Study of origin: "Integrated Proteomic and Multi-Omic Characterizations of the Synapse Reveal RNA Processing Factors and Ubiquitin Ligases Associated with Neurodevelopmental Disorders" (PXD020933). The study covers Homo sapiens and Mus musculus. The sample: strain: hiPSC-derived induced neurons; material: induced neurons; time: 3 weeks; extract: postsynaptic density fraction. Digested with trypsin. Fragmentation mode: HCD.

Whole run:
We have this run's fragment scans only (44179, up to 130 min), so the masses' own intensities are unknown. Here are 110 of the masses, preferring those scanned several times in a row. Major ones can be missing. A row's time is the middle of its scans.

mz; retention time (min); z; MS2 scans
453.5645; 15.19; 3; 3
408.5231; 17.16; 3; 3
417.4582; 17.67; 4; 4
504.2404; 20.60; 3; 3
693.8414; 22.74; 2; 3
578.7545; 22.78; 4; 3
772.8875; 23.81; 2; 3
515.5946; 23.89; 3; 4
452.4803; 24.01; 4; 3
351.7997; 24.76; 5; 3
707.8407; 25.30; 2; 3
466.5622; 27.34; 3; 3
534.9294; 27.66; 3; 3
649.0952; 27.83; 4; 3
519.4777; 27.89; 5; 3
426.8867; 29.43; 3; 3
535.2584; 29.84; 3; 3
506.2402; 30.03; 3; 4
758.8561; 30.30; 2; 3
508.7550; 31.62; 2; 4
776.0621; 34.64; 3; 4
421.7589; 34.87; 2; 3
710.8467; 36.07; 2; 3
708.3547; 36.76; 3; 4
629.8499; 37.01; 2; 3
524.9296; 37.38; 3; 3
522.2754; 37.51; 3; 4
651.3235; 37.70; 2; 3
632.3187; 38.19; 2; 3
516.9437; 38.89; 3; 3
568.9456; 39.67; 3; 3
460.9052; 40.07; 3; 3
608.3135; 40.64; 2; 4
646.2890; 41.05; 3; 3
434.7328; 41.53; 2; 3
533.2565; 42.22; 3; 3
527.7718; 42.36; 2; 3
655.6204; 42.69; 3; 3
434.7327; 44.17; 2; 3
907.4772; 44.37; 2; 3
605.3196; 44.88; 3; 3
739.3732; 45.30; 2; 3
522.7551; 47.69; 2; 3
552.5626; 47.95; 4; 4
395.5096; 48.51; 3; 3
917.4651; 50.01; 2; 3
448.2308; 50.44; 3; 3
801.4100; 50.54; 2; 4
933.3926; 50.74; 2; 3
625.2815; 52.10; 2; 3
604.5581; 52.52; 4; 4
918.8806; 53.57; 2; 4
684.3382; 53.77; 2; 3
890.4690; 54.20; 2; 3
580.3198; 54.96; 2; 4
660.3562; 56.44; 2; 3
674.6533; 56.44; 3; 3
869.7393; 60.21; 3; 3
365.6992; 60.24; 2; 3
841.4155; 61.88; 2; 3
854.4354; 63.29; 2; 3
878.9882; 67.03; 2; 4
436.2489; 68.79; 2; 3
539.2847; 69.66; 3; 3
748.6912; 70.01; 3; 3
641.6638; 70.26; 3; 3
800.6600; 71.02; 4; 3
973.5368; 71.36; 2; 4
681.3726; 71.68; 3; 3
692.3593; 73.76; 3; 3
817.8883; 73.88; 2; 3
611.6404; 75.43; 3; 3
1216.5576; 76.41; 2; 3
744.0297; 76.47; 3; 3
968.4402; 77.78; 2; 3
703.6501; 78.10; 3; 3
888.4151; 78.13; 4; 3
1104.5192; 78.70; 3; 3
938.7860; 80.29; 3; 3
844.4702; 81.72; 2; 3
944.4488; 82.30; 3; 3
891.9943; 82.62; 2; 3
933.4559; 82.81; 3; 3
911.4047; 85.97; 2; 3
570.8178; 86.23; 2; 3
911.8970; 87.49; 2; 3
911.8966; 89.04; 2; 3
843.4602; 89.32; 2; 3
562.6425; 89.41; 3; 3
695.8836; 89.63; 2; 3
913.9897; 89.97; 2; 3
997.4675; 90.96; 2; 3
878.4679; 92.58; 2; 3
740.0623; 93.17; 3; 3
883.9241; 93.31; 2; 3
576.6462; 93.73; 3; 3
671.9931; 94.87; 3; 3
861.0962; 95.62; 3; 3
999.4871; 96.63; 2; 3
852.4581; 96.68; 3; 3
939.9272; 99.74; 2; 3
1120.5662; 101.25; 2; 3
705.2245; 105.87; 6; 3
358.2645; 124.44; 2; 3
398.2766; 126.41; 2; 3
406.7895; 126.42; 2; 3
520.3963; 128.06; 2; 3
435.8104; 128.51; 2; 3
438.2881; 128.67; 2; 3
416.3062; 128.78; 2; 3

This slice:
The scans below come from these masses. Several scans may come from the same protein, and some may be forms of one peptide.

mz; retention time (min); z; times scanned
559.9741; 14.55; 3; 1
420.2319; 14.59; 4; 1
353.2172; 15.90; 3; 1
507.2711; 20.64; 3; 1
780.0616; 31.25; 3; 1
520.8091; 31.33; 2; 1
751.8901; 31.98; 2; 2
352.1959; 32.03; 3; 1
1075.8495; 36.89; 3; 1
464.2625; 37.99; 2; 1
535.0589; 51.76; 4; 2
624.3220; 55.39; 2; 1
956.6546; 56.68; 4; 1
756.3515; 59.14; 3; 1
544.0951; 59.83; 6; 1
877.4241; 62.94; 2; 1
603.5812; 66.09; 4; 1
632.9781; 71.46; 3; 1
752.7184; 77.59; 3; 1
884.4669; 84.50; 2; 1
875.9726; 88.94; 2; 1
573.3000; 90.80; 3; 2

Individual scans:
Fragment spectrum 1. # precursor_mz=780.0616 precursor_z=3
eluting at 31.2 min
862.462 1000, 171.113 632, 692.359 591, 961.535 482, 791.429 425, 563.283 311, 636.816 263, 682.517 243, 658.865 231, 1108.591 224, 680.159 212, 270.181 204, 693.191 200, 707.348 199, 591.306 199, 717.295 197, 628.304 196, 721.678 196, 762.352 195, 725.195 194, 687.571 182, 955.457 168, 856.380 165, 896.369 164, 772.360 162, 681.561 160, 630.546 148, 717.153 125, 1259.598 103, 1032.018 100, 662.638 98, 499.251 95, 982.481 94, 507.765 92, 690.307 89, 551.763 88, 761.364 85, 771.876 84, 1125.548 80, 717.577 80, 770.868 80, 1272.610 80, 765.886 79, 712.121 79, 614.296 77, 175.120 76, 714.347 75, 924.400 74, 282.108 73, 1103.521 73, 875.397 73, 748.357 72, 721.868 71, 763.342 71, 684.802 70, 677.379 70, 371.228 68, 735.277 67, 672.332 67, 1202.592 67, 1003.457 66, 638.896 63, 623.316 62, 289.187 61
Identified fragments: 289.187 y(3) +AAK | 591.306 y(6) +STN | 692.359 y(7) +T | 791.429 y(8) +V | 862.462 y(9) +A | 961.535 y(10) +V | 1108.591 y(11) +F | 270.181 int VAV | 371.228 int VAVT
First choice: GVHSGKM(ox)DENRFVAVTSTNAAK isolated at M+3 (highly likely)

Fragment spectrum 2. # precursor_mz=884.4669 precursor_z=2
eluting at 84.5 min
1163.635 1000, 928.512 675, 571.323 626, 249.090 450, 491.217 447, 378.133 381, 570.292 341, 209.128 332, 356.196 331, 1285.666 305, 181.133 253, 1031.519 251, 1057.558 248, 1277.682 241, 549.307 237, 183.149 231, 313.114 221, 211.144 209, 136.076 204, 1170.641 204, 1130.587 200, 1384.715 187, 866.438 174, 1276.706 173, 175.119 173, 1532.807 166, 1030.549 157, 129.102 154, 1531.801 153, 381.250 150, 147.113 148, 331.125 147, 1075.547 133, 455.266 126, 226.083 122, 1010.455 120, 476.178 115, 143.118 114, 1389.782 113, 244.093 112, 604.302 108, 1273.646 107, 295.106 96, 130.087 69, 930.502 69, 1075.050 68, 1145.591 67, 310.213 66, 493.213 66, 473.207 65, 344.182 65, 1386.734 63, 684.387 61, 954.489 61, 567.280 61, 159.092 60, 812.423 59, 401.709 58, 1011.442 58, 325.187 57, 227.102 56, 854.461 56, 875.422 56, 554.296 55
Identified fragments: 147.113 y(1) +K | 567.280 y(4) +EQY | 1163.635 y(10) | 1276.706 y(11) +L | 249.090 b(2) +M(ox)T | 378.133 b(3) +E | 491.217 b(4) +L | 604.302 b(5) +L | 129.102 y(1)-H2O | 130.087 y(1)-NH3 | 473.207 b(4)-H2O | 344.182 int TEL | 136.076 imm Y
First choice: M(ox)TELLPLSSVLEQYK isolated at M+1 (highly likely)

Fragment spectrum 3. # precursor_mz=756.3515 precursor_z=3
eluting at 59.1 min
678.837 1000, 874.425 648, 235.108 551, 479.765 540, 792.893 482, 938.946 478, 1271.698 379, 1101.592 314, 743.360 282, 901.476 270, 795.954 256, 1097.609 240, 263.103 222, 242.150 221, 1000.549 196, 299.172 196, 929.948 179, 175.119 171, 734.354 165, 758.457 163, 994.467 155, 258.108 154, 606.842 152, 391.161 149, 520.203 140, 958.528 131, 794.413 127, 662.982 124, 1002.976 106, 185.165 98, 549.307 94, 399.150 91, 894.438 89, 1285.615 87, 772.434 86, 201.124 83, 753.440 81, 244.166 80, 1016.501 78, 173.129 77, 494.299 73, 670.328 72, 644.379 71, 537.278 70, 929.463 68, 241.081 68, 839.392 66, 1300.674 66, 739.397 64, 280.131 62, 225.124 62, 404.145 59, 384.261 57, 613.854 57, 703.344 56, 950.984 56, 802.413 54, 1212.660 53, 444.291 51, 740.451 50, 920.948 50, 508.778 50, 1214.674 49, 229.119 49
Identified fragments: 175.119 y(1) +R | 958.528 y(8) | 479.765 y(8)++ | 537.278 y(9)++ +D | 678.837 y(12)++ +PGE | 743.360 y(13)++ +E | 792.893 y(14)++ +V | 874.425 y(15)++ +Y | 938.946 y(16)++ +E | 1002.976 y(17)++ +Q | 263.103 b(2) +DF | 391.161 b(3) +Q | 520.203 b(4) +E | 670.328 y(12)-NH3++ | 734.354 y(13)-H2O++ | 929.948 y(16)-H2O++ | 994.467 y(17)-NH3++ | 235.108 a(2) | 201.124 int VE-CO | 229.119 int VE | 258.108 int QE | 399.150 int PGED
First choice: DFQEYVEPGEDFPASPQRR (almost certain)

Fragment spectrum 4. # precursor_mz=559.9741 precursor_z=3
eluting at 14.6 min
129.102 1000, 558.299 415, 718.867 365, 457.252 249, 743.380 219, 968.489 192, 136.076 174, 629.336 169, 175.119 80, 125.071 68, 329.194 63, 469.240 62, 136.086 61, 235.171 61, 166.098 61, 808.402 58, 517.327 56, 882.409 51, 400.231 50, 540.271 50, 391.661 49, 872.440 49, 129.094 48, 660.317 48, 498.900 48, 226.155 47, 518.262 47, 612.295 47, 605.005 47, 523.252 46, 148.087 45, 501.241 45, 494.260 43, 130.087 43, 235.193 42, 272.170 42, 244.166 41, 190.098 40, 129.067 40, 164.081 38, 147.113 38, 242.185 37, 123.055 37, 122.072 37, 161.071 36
Identified fragments: 175.119 y(1) +R | 329.194 y(3) +PG | 400.231 y(4) +A | 457.252 y(5) +G | 558.299 y(6) +T | 629.336 y(7) +A | 743.380 y(8) +N | 968.489 y(10) +PQ | 718.867 y(14)++ | 242.185 b(2) +KL | 129.067 int GA | 226.155 int PK | 469.240 int PKNE
First choice: KLPKNEPQNATGAPGR (almost certain)

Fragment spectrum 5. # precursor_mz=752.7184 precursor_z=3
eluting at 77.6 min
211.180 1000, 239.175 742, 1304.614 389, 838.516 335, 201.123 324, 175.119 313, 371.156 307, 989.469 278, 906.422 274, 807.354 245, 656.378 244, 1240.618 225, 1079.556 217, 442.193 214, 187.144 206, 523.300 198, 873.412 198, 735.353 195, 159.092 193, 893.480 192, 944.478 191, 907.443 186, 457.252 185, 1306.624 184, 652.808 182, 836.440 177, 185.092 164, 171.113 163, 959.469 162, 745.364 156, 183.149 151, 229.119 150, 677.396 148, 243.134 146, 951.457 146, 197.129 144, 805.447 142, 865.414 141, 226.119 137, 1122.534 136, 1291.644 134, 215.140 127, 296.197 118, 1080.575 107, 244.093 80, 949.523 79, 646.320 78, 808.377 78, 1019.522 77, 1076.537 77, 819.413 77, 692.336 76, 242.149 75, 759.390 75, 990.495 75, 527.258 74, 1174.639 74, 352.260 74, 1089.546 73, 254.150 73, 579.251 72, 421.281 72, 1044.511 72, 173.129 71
Identified fragments: 175.119 y(1) +R | 893.480 y(8) | 527.258 y(9)++ +C(cam) | 243.134 b(2) +EI | 808.377 b(15)-NH3++ | 907.443 b(17)-NH3++ | 215.140 a(2)
First choice: EIRPGGNYTITC(cam)VGNTPHLR isolated at M+1 (about even); EIRPGGN(deam)YTITC(cam)VGNTPHLR (less likely)

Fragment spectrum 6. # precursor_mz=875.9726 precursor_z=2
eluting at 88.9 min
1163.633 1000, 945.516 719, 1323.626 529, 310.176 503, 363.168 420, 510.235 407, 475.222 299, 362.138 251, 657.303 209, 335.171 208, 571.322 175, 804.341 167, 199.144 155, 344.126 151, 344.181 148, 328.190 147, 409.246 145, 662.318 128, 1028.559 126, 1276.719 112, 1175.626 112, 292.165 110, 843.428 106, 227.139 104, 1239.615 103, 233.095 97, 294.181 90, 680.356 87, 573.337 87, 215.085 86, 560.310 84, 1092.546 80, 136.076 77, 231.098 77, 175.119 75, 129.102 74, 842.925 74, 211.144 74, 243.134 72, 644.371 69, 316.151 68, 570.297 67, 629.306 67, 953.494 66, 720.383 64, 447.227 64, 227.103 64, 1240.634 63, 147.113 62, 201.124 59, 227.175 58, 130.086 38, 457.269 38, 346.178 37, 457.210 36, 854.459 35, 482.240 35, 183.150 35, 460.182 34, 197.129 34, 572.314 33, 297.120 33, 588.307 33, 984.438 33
Identified fragments: 147.113 y(1) +K | 310.176 y(2) +Y | 680.356 y(5) +LEQ | 953.494 y(8) +SSV | 1163.633 y(10) +PL | 1276.719 y(11) +L | 233.095 b(2) +MT | 362.138 b(3) +E | 475.222 b(4) +L | 588.307 b(5) +L | 129.102 y(1)-H2O | 130.086 y(1)-NH3 | 292.165 y(2)-H2O | 215.085 b(2)-H2O | 344.126 b(3)-H2O | 457.210 b(4)-H2O | 570.297 b(5)-H2O | 447.227 a(4) | 560.310 a(5) | 344.181 int TEL | 457.269 int TELL | 136.076 imm Y
First choice: MTELLPLSSVLEQYK (almost certain)

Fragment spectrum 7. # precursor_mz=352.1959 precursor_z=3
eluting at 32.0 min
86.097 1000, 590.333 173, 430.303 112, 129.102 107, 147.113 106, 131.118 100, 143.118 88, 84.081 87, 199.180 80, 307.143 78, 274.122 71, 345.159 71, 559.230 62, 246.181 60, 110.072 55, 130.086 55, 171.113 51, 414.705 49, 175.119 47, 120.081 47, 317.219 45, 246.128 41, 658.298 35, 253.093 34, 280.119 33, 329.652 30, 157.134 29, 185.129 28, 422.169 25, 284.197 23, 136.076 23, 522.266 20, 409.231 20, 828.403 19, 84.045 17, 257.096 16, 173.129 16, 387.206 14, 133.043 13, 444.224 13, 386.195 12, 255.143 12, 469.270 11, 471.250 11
Identified fragments: 147.113 y(1) +K | 307.143 y(2) +C(cam) | 422.169 y(3) +D | 559.230 y(4) +H | 280.119 y(4)++ | 658.298 y(5) +V | 329.652 y(5)++ | 386.195 y(6)++ +L | 828.403 y(7) +G | 414.705 y(7)++ | 471.250 y(8)++ +L | 284.197 b(3) +LLG | 129.102 y(1)-H2O | 130.086 y(1)-NH3 | 199.180 a(2) | 143.118 int LG-CO | 171.113 int LG | 253.093 int HD | 84.081 imm K-NH3 | 86.097 imm L/I | 110.072 imm H | 133.043 imm C(cam)
First choice: LLGLVHDC(cam)K (almost certain)

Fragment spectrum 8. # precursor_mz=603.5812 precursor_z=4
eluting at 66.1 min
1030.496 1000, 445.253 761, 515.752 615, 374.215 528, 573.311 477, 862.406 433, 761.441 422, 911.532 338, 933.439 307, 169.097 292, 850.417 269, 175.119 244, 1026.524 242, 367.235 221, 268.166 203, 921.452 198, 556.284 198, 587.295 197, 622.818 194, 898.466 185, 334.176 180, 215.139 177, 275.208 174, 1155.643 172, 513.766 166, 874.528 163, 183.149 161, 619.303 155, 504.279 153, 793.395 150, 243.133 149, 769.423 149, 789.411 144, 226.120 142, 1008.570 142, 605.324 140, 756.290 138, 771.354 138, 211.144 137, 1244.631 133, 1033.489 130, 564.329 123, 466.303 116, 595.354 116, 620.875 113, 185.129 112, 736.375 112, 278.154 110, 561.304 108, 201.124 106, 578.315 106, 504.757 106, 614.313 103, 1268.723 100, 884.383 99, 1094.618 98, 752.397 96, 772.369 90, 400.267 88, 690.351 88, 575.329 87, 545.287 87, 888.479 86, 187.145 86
Identified fragments: 275.208 y(2) +KK | 504.279 y(4) +ND | 619.303 y(5) +D | 862.406 y(7) +GW | 933.439 y(8) +A | 1030.496 y(9) +P | 515.752 y(9)++ | 211.144 b(2) +IP | 1268.723 b(12) | 183.149 a(2) | 226.120 int PAG | 268.166 int PAV | 367.235 int PAVV | 466.303 int PAVVV
First choice: IPAVVVEKDAVFIPAGWDNDKK (highly likely)

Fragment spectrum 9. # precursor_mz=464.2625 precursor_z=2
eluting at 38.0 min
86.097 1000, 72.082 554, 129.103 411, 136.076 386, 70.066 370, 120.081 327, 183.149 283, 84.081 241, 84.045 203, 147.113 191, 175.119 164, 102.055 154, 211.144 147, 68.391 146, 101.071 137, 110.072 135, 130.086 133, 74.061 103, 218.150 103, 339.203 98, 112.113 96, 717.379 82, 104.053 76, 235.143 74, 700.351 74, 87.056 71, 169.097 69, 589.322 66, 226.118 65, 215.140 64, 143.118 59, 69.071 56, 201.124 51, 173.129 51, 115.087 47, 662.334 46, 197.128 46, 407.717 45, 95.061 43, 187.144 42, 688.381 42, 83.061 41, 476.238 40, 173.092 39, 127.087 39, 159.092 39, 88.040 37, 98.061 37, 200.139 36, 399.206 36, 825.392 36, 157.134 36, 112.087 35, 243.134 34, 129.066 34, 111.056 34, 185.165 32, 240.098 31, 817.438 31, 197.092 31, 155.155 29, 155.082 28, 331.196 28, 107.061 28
Identified fragments: 147.113 y(1) +K | 218.150 y(2) +A | 476.238 y(4) +EE | 589.322 y(5) +L | 717.379 y(6) +Q | 211.144 b(2) +(+26)-LA | 339.203 b(3) +Q | 129.103 y(1)-H2O | 130.086 y(1)-NH3 | 200.139 y(2)-H2O | 201.124 y(2)-NH3 | 700.351 y(6)-NH3 | 112.113 a(1) | 183.149 a(2) | 84.045 imm E-H2O | 84.081 imm K-NH3 | 86.097 imm L/I | 101.071 imm Q | 102.055 imm E
First choice: (+26)-LAQLEEAK (highly likely)

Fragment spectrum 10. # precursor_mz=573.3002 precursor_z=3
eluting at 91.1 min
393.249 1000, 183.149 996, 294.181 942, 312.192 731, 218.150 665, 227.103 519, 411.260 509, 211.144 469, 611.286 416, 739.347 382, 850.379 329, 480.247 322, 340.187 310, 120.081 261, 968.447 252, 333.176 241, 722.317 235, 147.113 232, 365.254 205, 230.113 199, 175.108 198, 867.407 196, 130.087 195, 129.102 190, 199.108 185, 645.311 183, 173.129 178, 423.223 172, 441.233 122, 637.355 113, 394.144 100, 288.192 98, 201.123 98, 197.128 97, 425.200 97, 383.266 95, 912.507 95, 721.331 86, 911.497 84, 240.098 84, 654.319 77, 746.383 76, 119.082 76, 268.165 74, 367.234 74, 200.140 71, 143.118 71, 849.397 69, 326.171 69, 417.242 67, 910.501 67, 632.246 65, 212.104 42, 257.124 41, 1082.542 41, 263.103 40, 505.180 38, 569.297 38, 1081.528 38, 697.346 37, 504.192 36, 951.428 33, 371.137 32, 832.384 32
Identified fragments: 147.113 y(1) +K | 218.150 y(2) +A | 333.176 y(3) +D | 480.247 y(4) +F | 611.286 y(5) +M | 739.347 y(6) +Q | 867.407 y(7) +Q | 968.447 y(8) +T | 1081.528 y(9) +L | 654.319 y(11)++ +PE | 211.144 b(2) +(+26)-AL | 312.192 b(3) +T | 411.260 b(4) +V | 637.355 b(6) +PE | 129.102 y(1)-H2O | 130.087 y(1)-NH3 | 200.140 y(2)-H2O | 201.123 y(2)-NH3 | 721.331 y(6)-H2O | 722.317 y(6)-NH3 | 849.397 y(7)-H2O | 850.379 y(7)-NH3 | 425.200 y(7)-H2O++ | 951.428 y(8)-NH3 | 645.311 y(11)-H2O++ | 294.181 b(3)-H2O | 393.249 b(4)-H2O | 183.149 a(2) | 383.266 a(4) | 197.128 int VP | 199.108 int PE-CO | 212.104 int TQ-H2O | 227.103 int PE | 230.113 int TQ | 257.124 int QQ | 263.103 int FD | 326.171 int VPE | 340.187 int PEL | 394.144 int MFD | 441.233 int PELT | 569.297 int PELTQ | 120.081 imm F
First choice: (+26)-ALTVPELTQQMFDAK (highly likely)

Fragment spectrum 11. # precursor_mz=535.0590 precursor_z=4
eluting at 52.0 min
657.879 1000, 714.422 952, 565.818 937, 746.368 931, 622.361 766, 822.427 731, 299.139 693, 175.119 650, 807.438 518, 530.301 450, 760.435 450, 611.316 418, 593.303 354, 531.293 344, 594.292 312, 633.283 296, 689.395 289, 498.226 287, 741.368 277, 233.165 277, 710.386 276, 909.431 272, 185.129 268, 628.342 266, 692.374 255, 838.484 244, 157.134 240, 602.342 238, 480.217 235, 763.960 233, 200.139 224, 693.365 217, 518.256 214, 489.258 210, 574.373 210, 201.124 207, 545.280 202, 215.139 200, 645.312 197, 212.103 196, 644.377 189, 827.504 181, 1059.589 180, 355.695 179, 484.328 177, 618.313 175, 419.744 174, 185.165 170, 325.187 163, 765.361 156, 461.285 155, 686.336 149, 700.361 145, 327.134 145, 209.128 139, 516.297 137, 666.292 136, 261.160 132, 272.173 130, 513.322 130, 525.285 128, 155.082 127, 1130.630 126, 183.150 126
Identified fragments: 175.119 y(1) +R | 461.285 y(4) +ASK | 574.373 y(5) +L | 689.395 y(6) +D | 760.435 y(7) +A | 1059.589 y(10) +GNK | 530.301 y(10)++ | 1130.630 y(11) +A | 565.818 y(11)++ | 622.361 y(12)++ +L | 657.879 y(13)++ +A | 714.422 y(14)++ +I | 763.960 y(15)++ +V | 611.316 b(6) | 710.386 b(7) +V | 480.217 b(5)-H2O | 593.303 b(6)-H2O | 594.292 b(6)-NH3 | 692.374 b(7)-H2O | 693.365 b(7)-NH3 | 157.134 int IA-CO | 185.129 int IA | 200.139 int KA | 212.103 int PN | 325.187 int PNI
First choice: QASPNIVIALAGNKADLASKR (almost certain)

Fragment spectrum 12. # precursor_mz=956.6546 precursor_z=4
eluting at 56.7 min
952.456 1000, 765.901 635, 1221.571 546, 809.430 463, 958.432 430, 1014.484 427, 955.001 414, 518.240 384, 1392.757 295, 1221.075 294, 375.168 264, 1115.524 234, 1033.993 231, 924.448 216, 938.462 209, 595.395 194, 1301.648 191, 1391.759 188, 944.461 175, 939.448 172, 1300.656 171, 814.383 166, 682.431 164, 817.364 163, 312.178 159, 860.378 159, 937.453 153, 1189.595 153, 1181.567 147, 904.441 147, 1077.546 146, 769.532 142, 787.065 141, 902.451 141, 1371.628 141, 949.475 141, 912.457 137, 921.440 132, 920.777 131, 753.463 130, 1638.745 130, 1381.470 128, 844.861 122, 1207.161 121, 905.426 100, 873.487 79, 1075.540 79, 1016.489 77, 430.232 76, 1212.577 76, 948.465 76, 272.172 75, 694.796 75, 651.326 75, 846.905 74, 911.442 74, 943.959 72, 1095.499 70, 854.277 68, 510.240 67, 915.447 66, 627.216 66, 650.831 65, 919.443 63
Identified fragments: 312.178 y(2) +HR | 809.430 y(7) | 1300.656 y(11) | 650.831 y(11)++ | 846.905 y(15)++ | 952.456 y(17)++ +PN | 1033.993 y(18)++ +Y | 1115.524 y(19)++ +Y | 1221.075 y(21)++ +PN | 814.383 y(21)+++ | 1381.470 b(13) | 375.168 int PNY | 1221.571 y(21)++ iso1
First choice: DGPMC(cam)MM(ox)DNQGGAPNYYPNSFSAPEHQPSALEHR isolated at M+2 (less likely); DGPMC(cam)M(ox)MDNQGGAPNYYPNSFSAPEHQPSALEHR isolated at M+2 (less likely); DGPM(ox)C(cam)MMDNQGGAPNYYPNSFSAPEHQPSALEHR isolated at M+2 (less likely)

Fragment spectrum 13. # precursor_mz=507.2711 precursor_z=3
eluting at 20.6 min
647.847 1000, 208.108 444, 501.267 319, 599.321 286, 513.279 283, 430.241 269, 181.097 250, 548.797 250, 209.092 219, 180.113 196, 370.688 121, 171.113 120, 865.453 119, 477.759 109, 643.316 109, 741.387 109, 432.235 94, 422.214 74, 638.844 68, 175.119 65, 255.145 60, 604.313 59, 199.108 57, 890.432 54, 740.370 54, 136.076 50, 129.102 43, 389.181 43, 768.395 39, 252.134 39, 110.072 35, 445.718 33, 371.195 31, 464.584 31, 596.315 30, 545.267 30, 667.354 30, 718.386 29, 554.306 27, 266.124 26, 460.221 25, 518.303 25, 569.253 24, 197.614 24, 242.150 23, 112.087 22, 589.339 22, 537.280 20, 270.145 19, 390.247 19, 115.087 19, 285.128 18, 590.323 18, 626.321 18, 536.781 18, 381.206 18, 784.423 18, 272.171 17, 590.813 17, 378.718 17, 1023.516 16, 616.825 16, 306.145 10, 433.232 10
Identified fragments: 175.119 y(1) +R | 272.171 y(2) +P | 430.241 y(4) +AS | 545.267 y(5) +D | 741.387 y(7) +PV | 371.195 y(7)++ | 477.759 y(9)++ +GR | 513.279 y(10)++ +A | 548.797 y(11)++ +A | 599.321 y(12)++ +T | 647.847 y(13)++ +P | 432.235 y(13)+++ | 464.584 y(14)+++ +P | 255.145 y(2)-NH3 | 626.321 y(6)-H2O | 590.813 y(12)-NH3++ | 638.844 y(13)-H2O++ | 208.108 b(2)-H2O | 209.092 b(2)-NH3 | 306.145 b(3)-NH3 | 381.206 b(8)-H2O++ | 536.781 b(11)-H2O++ | 501.267 parent-H2O+++ | 171.113 int PT-CO | 181.097 int PT-H2O | 199.108 int PT | 252.134 int PTA-H2O | 270.145 int PTA | 554.306 int PTAAGR | 112.087 imm R-NH3 | 537.280 b(11)-H2O++ iso1
First choice: QPPTAAGRPVDASPR (almost certain)

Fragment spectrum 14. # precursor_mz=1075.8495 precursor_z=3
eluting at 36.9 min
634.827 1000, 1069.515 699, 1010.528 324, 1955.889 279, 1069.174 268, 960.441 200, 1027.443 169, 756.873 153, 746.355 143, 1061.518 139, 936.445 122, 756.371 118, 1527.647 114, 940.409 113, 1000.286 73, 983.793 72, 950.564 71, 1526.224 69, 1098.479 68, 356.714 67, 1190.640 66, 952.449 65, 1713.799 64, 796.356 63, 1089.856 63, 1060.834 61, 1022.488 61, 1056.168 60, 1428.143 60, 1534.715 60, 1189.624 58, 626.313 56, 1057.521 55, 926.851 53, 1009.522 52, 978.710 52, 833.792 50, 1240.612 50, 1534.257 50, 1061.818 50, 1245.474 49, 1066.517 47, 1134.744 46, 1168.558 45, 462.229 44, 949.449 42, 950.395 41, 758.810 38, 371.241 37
Identified fragments: -
First choice: no peptide assigned

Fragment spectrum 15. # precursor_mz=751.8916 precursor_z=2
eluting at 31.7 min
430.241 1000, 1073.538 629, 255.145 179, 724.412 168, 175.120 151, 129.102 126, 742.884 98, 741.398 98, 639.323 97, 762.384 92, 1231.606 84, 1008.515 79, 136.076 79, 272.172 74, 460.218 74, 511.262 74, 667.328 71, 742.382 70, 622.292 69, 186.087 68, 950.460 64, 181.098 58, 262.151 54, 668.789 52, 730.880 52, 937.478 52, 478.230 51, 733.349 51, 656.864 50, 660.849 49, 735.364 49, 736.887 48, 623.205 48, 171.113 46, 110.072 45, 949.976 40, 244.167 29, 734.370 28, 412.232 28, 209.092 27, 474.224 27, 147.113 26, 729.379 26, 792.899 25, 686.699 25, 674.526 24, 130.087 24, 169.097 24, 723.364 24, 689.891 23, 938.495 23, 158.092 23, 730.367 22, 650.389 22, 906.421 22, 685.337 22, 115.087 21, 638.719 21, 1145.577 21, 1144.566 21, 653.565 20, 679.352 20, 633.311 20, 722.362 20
Relative to scan 13, this peptide measures about 17.02 Da lighter. Recurring here: that scan's y(1), y(2) and y(4).
Identified fragments: 175.120 y(1) +R | 272.172 y(2) +P | 430.241 y(4) +AS | 209.092 b(2) +(pyro)-QP | 478.230 b(5) +PTA | 762.384 b(8) +AGR | 1073.538 b(11) +PVD | 1144.566 b(12) +A | 1231.606 b(13) +S | 158.092 y(1)-NH3 | 255.145 y(2)-NH3 | 412.232 y(4)-H2O | 937.478 y(9)-NH3 | 1008.515 y(10)-NH3 | 460.218 b(5)-H2O | 181.098 a(2) | 742.884 parent-H2O++ | 1145.577 b(12) iso1
First choice: (pyro)-QPPTAAGRPVDASPR (almost certain)

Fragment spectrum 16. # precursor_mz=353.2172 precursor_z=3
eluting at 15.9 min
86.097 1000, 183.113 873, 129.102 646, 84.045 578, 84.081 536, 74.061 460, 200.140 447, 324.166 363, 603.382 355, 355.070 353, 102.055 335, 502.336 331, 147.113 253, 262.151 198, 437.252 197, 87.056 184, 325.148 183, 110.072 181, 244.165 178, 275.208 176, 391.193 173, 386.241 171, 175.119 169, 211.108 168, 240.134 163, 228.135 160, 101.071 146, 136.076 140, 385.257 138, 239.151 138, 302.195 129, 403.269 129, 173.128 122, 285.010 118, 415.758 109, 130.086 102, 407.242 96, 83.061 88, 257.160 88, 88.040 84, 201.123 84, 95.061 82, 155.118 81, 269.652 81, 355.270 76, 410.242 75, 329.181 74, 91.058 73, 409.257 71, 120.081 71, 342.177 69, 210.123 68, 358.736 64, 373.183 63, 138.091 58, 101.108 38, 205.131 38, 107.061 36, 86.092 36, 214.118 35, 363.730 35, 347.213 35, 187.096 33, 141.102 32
Identified fragments: 147.113 y(1) +K | 74.061 y(1)++ | 275.208 y(2) +K | 403.269 y(3) +Q | 502.336 y(4) +V | 603.382 y(5) +T | 302.195 y(5)++ | 358.736 y(6)++ +I | 415.758 y(7)++ +N | 228.135 b(2) +QV | 342.177 b(3) +N | 129.102 y(1)-H2O | 130.086 y(1)-NH3 | 385.257 y(3)-H2O | 386.241 y(3)-NH3 | 407.242 y(7)-NH3++ | 210.123 b(2)-H2O | 211.108 b(2)-NH3 | 324.166 b(3)-H2O | 325.148 b(3)-NH3 | 437.252 b(4)-H2O | 101.071 a(1) | 200.140 a(2) | 347.213 parent-H2O+++ | 173.128 int TV-CO | 183.113 int TV-H2O | 201.123 int TV | 214.118 int VN | 257.160 int QK | 329.181 int NIT | 84.045 imm Q-NH3 | 84.081 imm K-NH3 | 86.097 imm L/I | 87.056 imm N | 101.108 imm K
First choice: QVNITVQKK (almost certain)

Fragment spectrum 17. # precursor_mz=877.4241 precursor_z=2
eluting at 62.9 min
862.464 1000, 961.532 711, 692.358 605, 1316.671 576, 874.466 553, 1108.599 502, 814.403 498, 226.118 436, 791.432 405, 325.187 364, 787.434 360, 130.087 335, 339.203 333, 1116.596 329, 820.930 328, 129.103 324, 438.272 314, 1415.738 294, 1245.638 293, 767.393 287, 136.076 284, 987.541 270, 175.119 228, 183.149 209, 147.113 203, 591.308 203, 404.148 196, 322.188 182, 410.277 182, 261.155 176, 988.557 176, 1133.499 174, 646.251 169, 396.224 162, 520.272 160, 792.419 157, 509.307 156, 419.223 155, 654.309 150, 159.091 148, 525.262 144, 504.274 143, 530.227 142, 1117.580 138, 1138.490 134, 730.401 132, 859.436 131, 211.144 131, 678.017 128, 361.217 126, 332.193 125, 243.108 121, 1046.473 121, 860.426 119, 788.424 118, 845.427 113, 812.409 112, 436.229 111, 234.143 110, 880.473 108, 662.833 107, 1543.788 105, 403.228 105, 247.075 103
Identified fragments: 147.113 y(1) +K | 403.228 y(4) +NAA | 504.274 y(5) +T | 591.308 y(6) +S | 692.358 y(7) +T | 791.432 y(8) +V | 396.224 y(8)++ | 862.464 y(9) +A | 961.532 y(10) +V | 1108.599 y(11) +F | 247.075 b(2) +MD | 646.251 b(5) +ENR | 129.103 y(1)-H2O | 130.087 y(1)-NH3 | 845.427 y(9)-NH3
First choice: MDENRFVAVTSTNAAK (highly likely)
Looks chimeric with: LPQVAEEISGPLTSANK, charge 2, m/z 877.47; its peaks: 211.144 b(2) | 261.155 y(2) | 332.193 y(3) | 339.203 b(3) | 419.223 y(4) | 438.272 b(4) | 509.307 b(5) | 520.272 y(5) | 767.393 b(7) | 787.434 y(8) | 874.466 y(9) | 880.473 b(8) | 987.541 y(10) | 1116.596 y(11) | 1245.638 y(12) | 1316.671 y(13) | 1415.738 y(14) | 1543.788 y(15)

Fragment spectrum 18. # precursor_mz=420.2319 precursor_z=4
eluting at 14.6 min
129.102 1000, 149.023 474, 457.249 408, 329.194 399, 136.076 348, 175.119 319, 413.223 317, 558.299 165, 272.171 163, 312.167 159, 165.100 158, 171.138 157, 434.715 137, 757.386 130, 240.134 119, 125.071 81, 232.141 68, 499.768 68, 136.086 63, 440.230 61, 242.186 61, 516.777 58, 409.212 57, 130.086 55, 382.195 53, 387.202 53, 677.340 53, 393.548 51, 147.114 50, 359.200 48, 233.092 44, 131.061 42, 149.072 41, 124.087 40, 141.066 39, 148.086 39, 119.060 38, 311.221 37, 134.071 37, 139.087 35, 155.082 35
Same neutral mass as scan 4, at another charge and at about the same time. Recurring here: scan 4's b(2), y(1), y(3), y(5) and y(6).
Identified fragments: 175.119 y(1) +R | 232.141 y(2) +G | 329.194 y(3) +P | 165.100 y(3)++ | 457.249 y(5) +GA | 558.299 y(6) +T | 242.186 b(2) +KL | 312.167 y(3)-NH3 | 440.230 y(5)-NH3 | 516.777 b(9)-NH3++
First choice: KLPKNEPQNATGAPGR (highly likely)

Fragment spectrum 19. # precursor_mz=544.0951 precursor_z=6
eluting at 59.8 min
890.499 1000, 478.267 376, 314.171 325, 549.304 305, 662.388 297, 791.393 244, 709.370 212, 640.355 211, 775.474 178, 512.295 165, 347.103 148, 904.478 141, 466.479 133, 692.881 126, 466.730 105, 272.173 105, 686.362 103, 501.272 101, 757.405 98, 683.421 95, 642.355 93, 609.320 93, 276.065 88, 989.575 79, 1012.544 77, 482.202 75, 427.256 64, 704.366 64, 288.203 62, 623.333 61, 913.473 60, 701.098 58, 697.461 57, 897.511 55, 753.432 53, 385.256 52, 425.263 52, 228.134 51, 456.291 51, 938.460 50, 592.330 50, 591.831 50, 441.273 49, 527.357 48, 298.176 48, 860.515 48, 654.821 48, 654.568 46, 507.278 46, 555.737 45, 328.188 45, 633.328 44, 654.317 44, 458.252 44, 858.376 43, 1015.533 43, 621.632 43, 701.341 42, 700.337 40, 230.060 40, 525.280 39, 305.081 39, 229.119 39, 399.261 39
Identified fragments: 288.203 y(2) +IR | 425.263 y(3) +H | 512.295 y(4) +S | 640.355 y(5) +Q | 753.432 y(6) +I | 1015.533 y(8) +DF | 621.632 y(14)+++ | 276.065 b(2) +C(cam)D | 347.103 b(3) +A | 623.333 y(5)-NH3
First choice: C(cam)DAISVLEKEHDYRDEHFDFIQSHIR (highly likely)
Looks chimeric with: VVDLLAPYAK, charge 2, m/z 544.82; its peaks: 314.171 b(3) | 427.256 b(4) | 478.267 y(4) | 549.304 y(5) | 662.388 y(6) | 775.474 y(7) | 890.499 y(8) | 989.575 y(9)

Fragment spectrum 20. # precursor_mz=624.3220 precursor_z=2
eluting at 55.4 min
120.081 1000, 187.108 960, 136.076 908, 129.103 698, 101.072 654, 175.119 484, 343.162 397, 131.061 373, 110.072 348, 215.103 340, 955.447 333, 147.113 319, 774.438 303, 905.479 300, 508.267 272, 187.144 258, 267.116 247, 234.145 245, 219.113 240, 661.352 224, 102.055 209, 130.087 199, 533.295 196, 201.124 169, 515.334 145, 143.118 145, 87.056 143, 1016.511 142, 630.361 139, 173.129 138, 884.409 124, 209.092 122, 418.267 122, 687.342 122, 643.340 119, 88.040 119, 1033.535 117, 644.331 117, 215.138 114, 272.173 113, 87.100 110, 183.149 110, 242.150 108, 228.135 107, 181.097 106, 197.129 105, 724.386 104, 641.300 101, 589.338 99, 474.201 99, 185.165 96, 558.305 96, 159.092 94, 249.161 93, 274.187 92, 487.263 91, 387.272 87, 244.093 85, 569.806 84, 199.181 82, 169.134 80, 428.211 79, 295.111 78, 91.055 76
Identified fragments: 147.113 y(1) +K | 234.145 y(2) +S | 418.267 y(4) +AI | 533.295 y(5) +D | 661.352 y(6) +Q | 774.438 y(7) +L | 905.479 y(8) +M | 1033.535 y(9) +Q | 215.103 b(2) +DV | 343.162 b(3) +Q | 474.201 b(4) +M | 129.103 y(1)-H2O | 130.087 y(1)-NH3 | 643.340 y(6)-H2O | 644.331 y(6)-NH3 | 1016.511 y(9)-NH3 | 508.267 y(9)-H2O++ | 88.040 a(1) | 187.108 a(2) | 428.211 int LQDA | 101.072 imm Q
First choice: DVQMLQDAISK (almost certain)

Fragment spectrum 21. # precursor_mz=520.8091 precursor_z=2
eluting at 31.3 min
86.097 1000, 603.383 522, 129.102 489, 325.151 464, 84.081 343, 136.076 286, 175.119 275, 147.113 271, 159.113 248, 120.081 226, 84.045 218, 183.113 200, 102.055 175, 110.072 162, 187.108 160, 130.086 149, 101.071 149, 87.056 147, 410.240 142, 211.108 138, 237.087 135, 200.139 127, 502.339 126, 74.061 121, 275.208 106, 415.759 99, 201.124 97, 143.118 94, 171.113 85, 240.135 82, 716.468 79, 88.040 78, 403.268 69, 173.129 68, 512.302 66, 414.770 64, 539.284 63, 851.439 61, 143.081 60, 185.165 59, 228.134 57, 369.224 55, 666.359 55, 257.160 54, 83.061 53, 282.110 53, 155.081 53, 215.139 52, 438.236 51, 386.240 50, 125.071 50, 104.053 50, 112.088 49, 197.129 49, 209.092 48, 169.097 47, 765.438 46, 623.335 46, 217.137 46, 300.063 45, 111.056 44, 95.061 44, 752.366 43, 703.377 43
Against scan 16, this peptide measures about 17.03 Da lighter. The peaks in common include scan 16's y(1), y(2), y(3), y(4), y(5) and y(7)++. Shifted by that mass: scan 16's b(2) to 211.108, b(3) to 325.151.
Identified fragments: 147.113 y(1) +K | 275.208 y(2) +K | 403.268 y(3) +Q | 502.339 y(4) +V | 603.383 y(5) +T | 716.468 y(6) +I | 415.759 y(7)++ +N | 211.108 b(2) +(pyro)-QV | 325.151 b(3) +N | 438.236 b(4) +I | 539.284 b(5) +T | 129.102 y(1)-H2O | 130.086 y(1)-NH3 | 386.240 y(3)-NH3 | 84.045 a(1) | 183.113 a(2) | 410.240 a(4) | 512.302 parent-NH3++ | 173.129 int TV-CO | 197.129 int IT-H2O | 200.139 int NI-CO | 201.124 int TV | 215.139 int IT | 228.134 int NI | 257.160 int QK | 74.061 imm T | 84.081 imm K-NH3 | 86.097 imm L/I | 87.056 imm N | 101.071 imm Q
First choice: (pyro)-QVNITVQKK (almost certain)

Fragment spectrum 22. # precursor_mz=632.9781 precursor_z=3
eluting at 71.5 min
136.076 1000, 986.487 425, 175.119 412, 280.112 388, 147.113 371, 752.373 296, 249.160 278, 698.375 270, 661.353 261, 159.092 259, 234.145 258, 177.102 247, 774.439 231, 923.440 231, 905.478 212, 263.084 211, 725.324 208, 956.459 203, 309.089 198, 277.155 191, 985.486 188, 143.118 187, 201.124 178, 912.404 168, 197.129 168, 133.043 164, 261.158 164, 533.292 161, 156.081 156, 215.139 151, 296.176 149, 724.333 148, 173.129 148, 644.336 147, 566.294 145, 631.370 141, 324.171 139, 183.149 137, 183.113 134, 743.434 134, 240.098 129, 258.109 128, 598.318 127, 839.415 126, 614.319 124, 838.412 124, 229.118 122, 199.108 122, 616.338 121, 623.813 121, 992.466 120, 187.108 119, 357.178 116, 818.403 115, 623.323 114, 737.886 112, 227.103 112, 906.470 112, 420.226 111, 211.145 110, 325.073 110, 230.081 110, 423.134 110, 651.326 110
Against scan 20, the neutral mass is about 649.28 Da heavier. Recurring here: that scan's y(1), y(2), y(5), y(6), y(7) and y(8).
Identified fragments: 147.113 y(1) +K | 234.145 y(2) +S | 533.292 y(5) +DAI | 661.353 y(6) +Q | 774.439 y(7) +L | 905.478 y(8) +M | 423.134 b(3) +C(cam)FD | 201.124 y(4)-NH3++ | 133.043 a(1) | 280.112 a(2) | 357.178 int LQD
First choice: C(cam)FDVKDVQMLQDAISK (highly likely)

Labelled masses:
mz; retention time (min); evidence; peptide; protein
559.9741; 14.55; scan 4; KLPKNEPQNATGAPGR; RAB5C
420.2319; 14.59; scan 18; KLPKNEPQNATGAPGR; RAB5C
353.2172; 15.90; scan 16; QVNITVQKK; HACD3
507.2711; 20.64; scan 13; QPPTAAGRPVDASPR; DYNC1LI1
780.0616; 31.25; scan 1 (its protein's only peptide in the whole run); GVHSGKM(ox)DENRFVAVTSTNAAK isolated at M+3; DPYS (rests on one peptide)
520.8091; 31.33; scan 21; (pyro)-QVNITVQKK; HACD3
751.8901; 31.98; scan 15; (pyro)-QPPTAAGRPVDASPR; DYNC1LI1
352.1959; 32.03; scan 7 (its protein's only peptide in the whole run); LLGLVHDC(cam)K; NEUROG2 (rests on one peptide)
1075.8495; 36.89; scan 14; no label; -
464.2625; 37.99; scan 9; (+26)-LAQLEEAK; ATP5PB
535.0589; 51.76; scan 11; QASPNIVIALAGNKADLASKR; RAB5C
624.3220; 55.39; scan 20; DVQMLQDAISK; CDC37
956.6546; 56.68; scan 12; DGPMC(cam)MM(ox)DNQGGAPNYYPNSFSAPEHQPSALEHR isolated at M+2 (only a guess); CAT of Bos taurus, a contaminant, if the peptide is right
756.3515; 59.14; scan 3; DFQEYVEPGEDFPASPQRR; DYNC1LI1
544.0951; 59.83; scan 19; C(cam)DAISVLEKEHDYRDEHFDFIQSHIR; DYNC1LI1
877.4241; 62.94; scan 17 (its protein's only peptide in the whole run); MDENRFVAVTSTNAAK; DPYS (rests on one peptide)
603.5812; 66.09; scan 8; IPAVVVEKDAVFIPAGWDNDKK; DYNC1LI1
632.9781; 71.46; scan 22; C(cam)FDVKDVQMLQDAISK; CDC37
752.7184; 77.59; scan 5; EIRPGGNYTITC(cam)VGNTPHLR isolated at M+1 (only a guess); TTN, if the peptide is right
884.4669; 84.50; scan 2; M(ox)TELLPLSSVLEQYK isolated at M+1; OLFM2
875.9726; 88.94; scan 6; MTELLPLSSVLEQYK; OLFM2
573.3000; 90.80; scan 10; (+26)-ALTVPELTQQMFDAK; TUBB4B (or a close relative)

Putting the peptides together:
- Scans 1 and 17: 2 peptides of Dihydropyrimidinase (DPYS, Q14117). These scans cover residues 363-384 of its 519 residues.
- Scans 3, 8, 13, 15 and 19: 4 peptides of Cytoplasmic dynein 1 light intermediate chain 1 (DYNC1LI1, Q9Y6G9). These scans cover residues 193-211, 247-272, 311-332 and 386-400 of its 523 residues.
- Scans 4, 11 and 18: 2 peptides of Ras-related protein Rab-5C (RAB5C, P51148). These scans cover residues 122-142 and 181-196 of its 216 residues.
- Scans 20 and 22: 2 peptides of Hsp90 co-chaperone Cdc37 (CDC37, Q16543). These scans cover residues 308-323 of its 378 residues.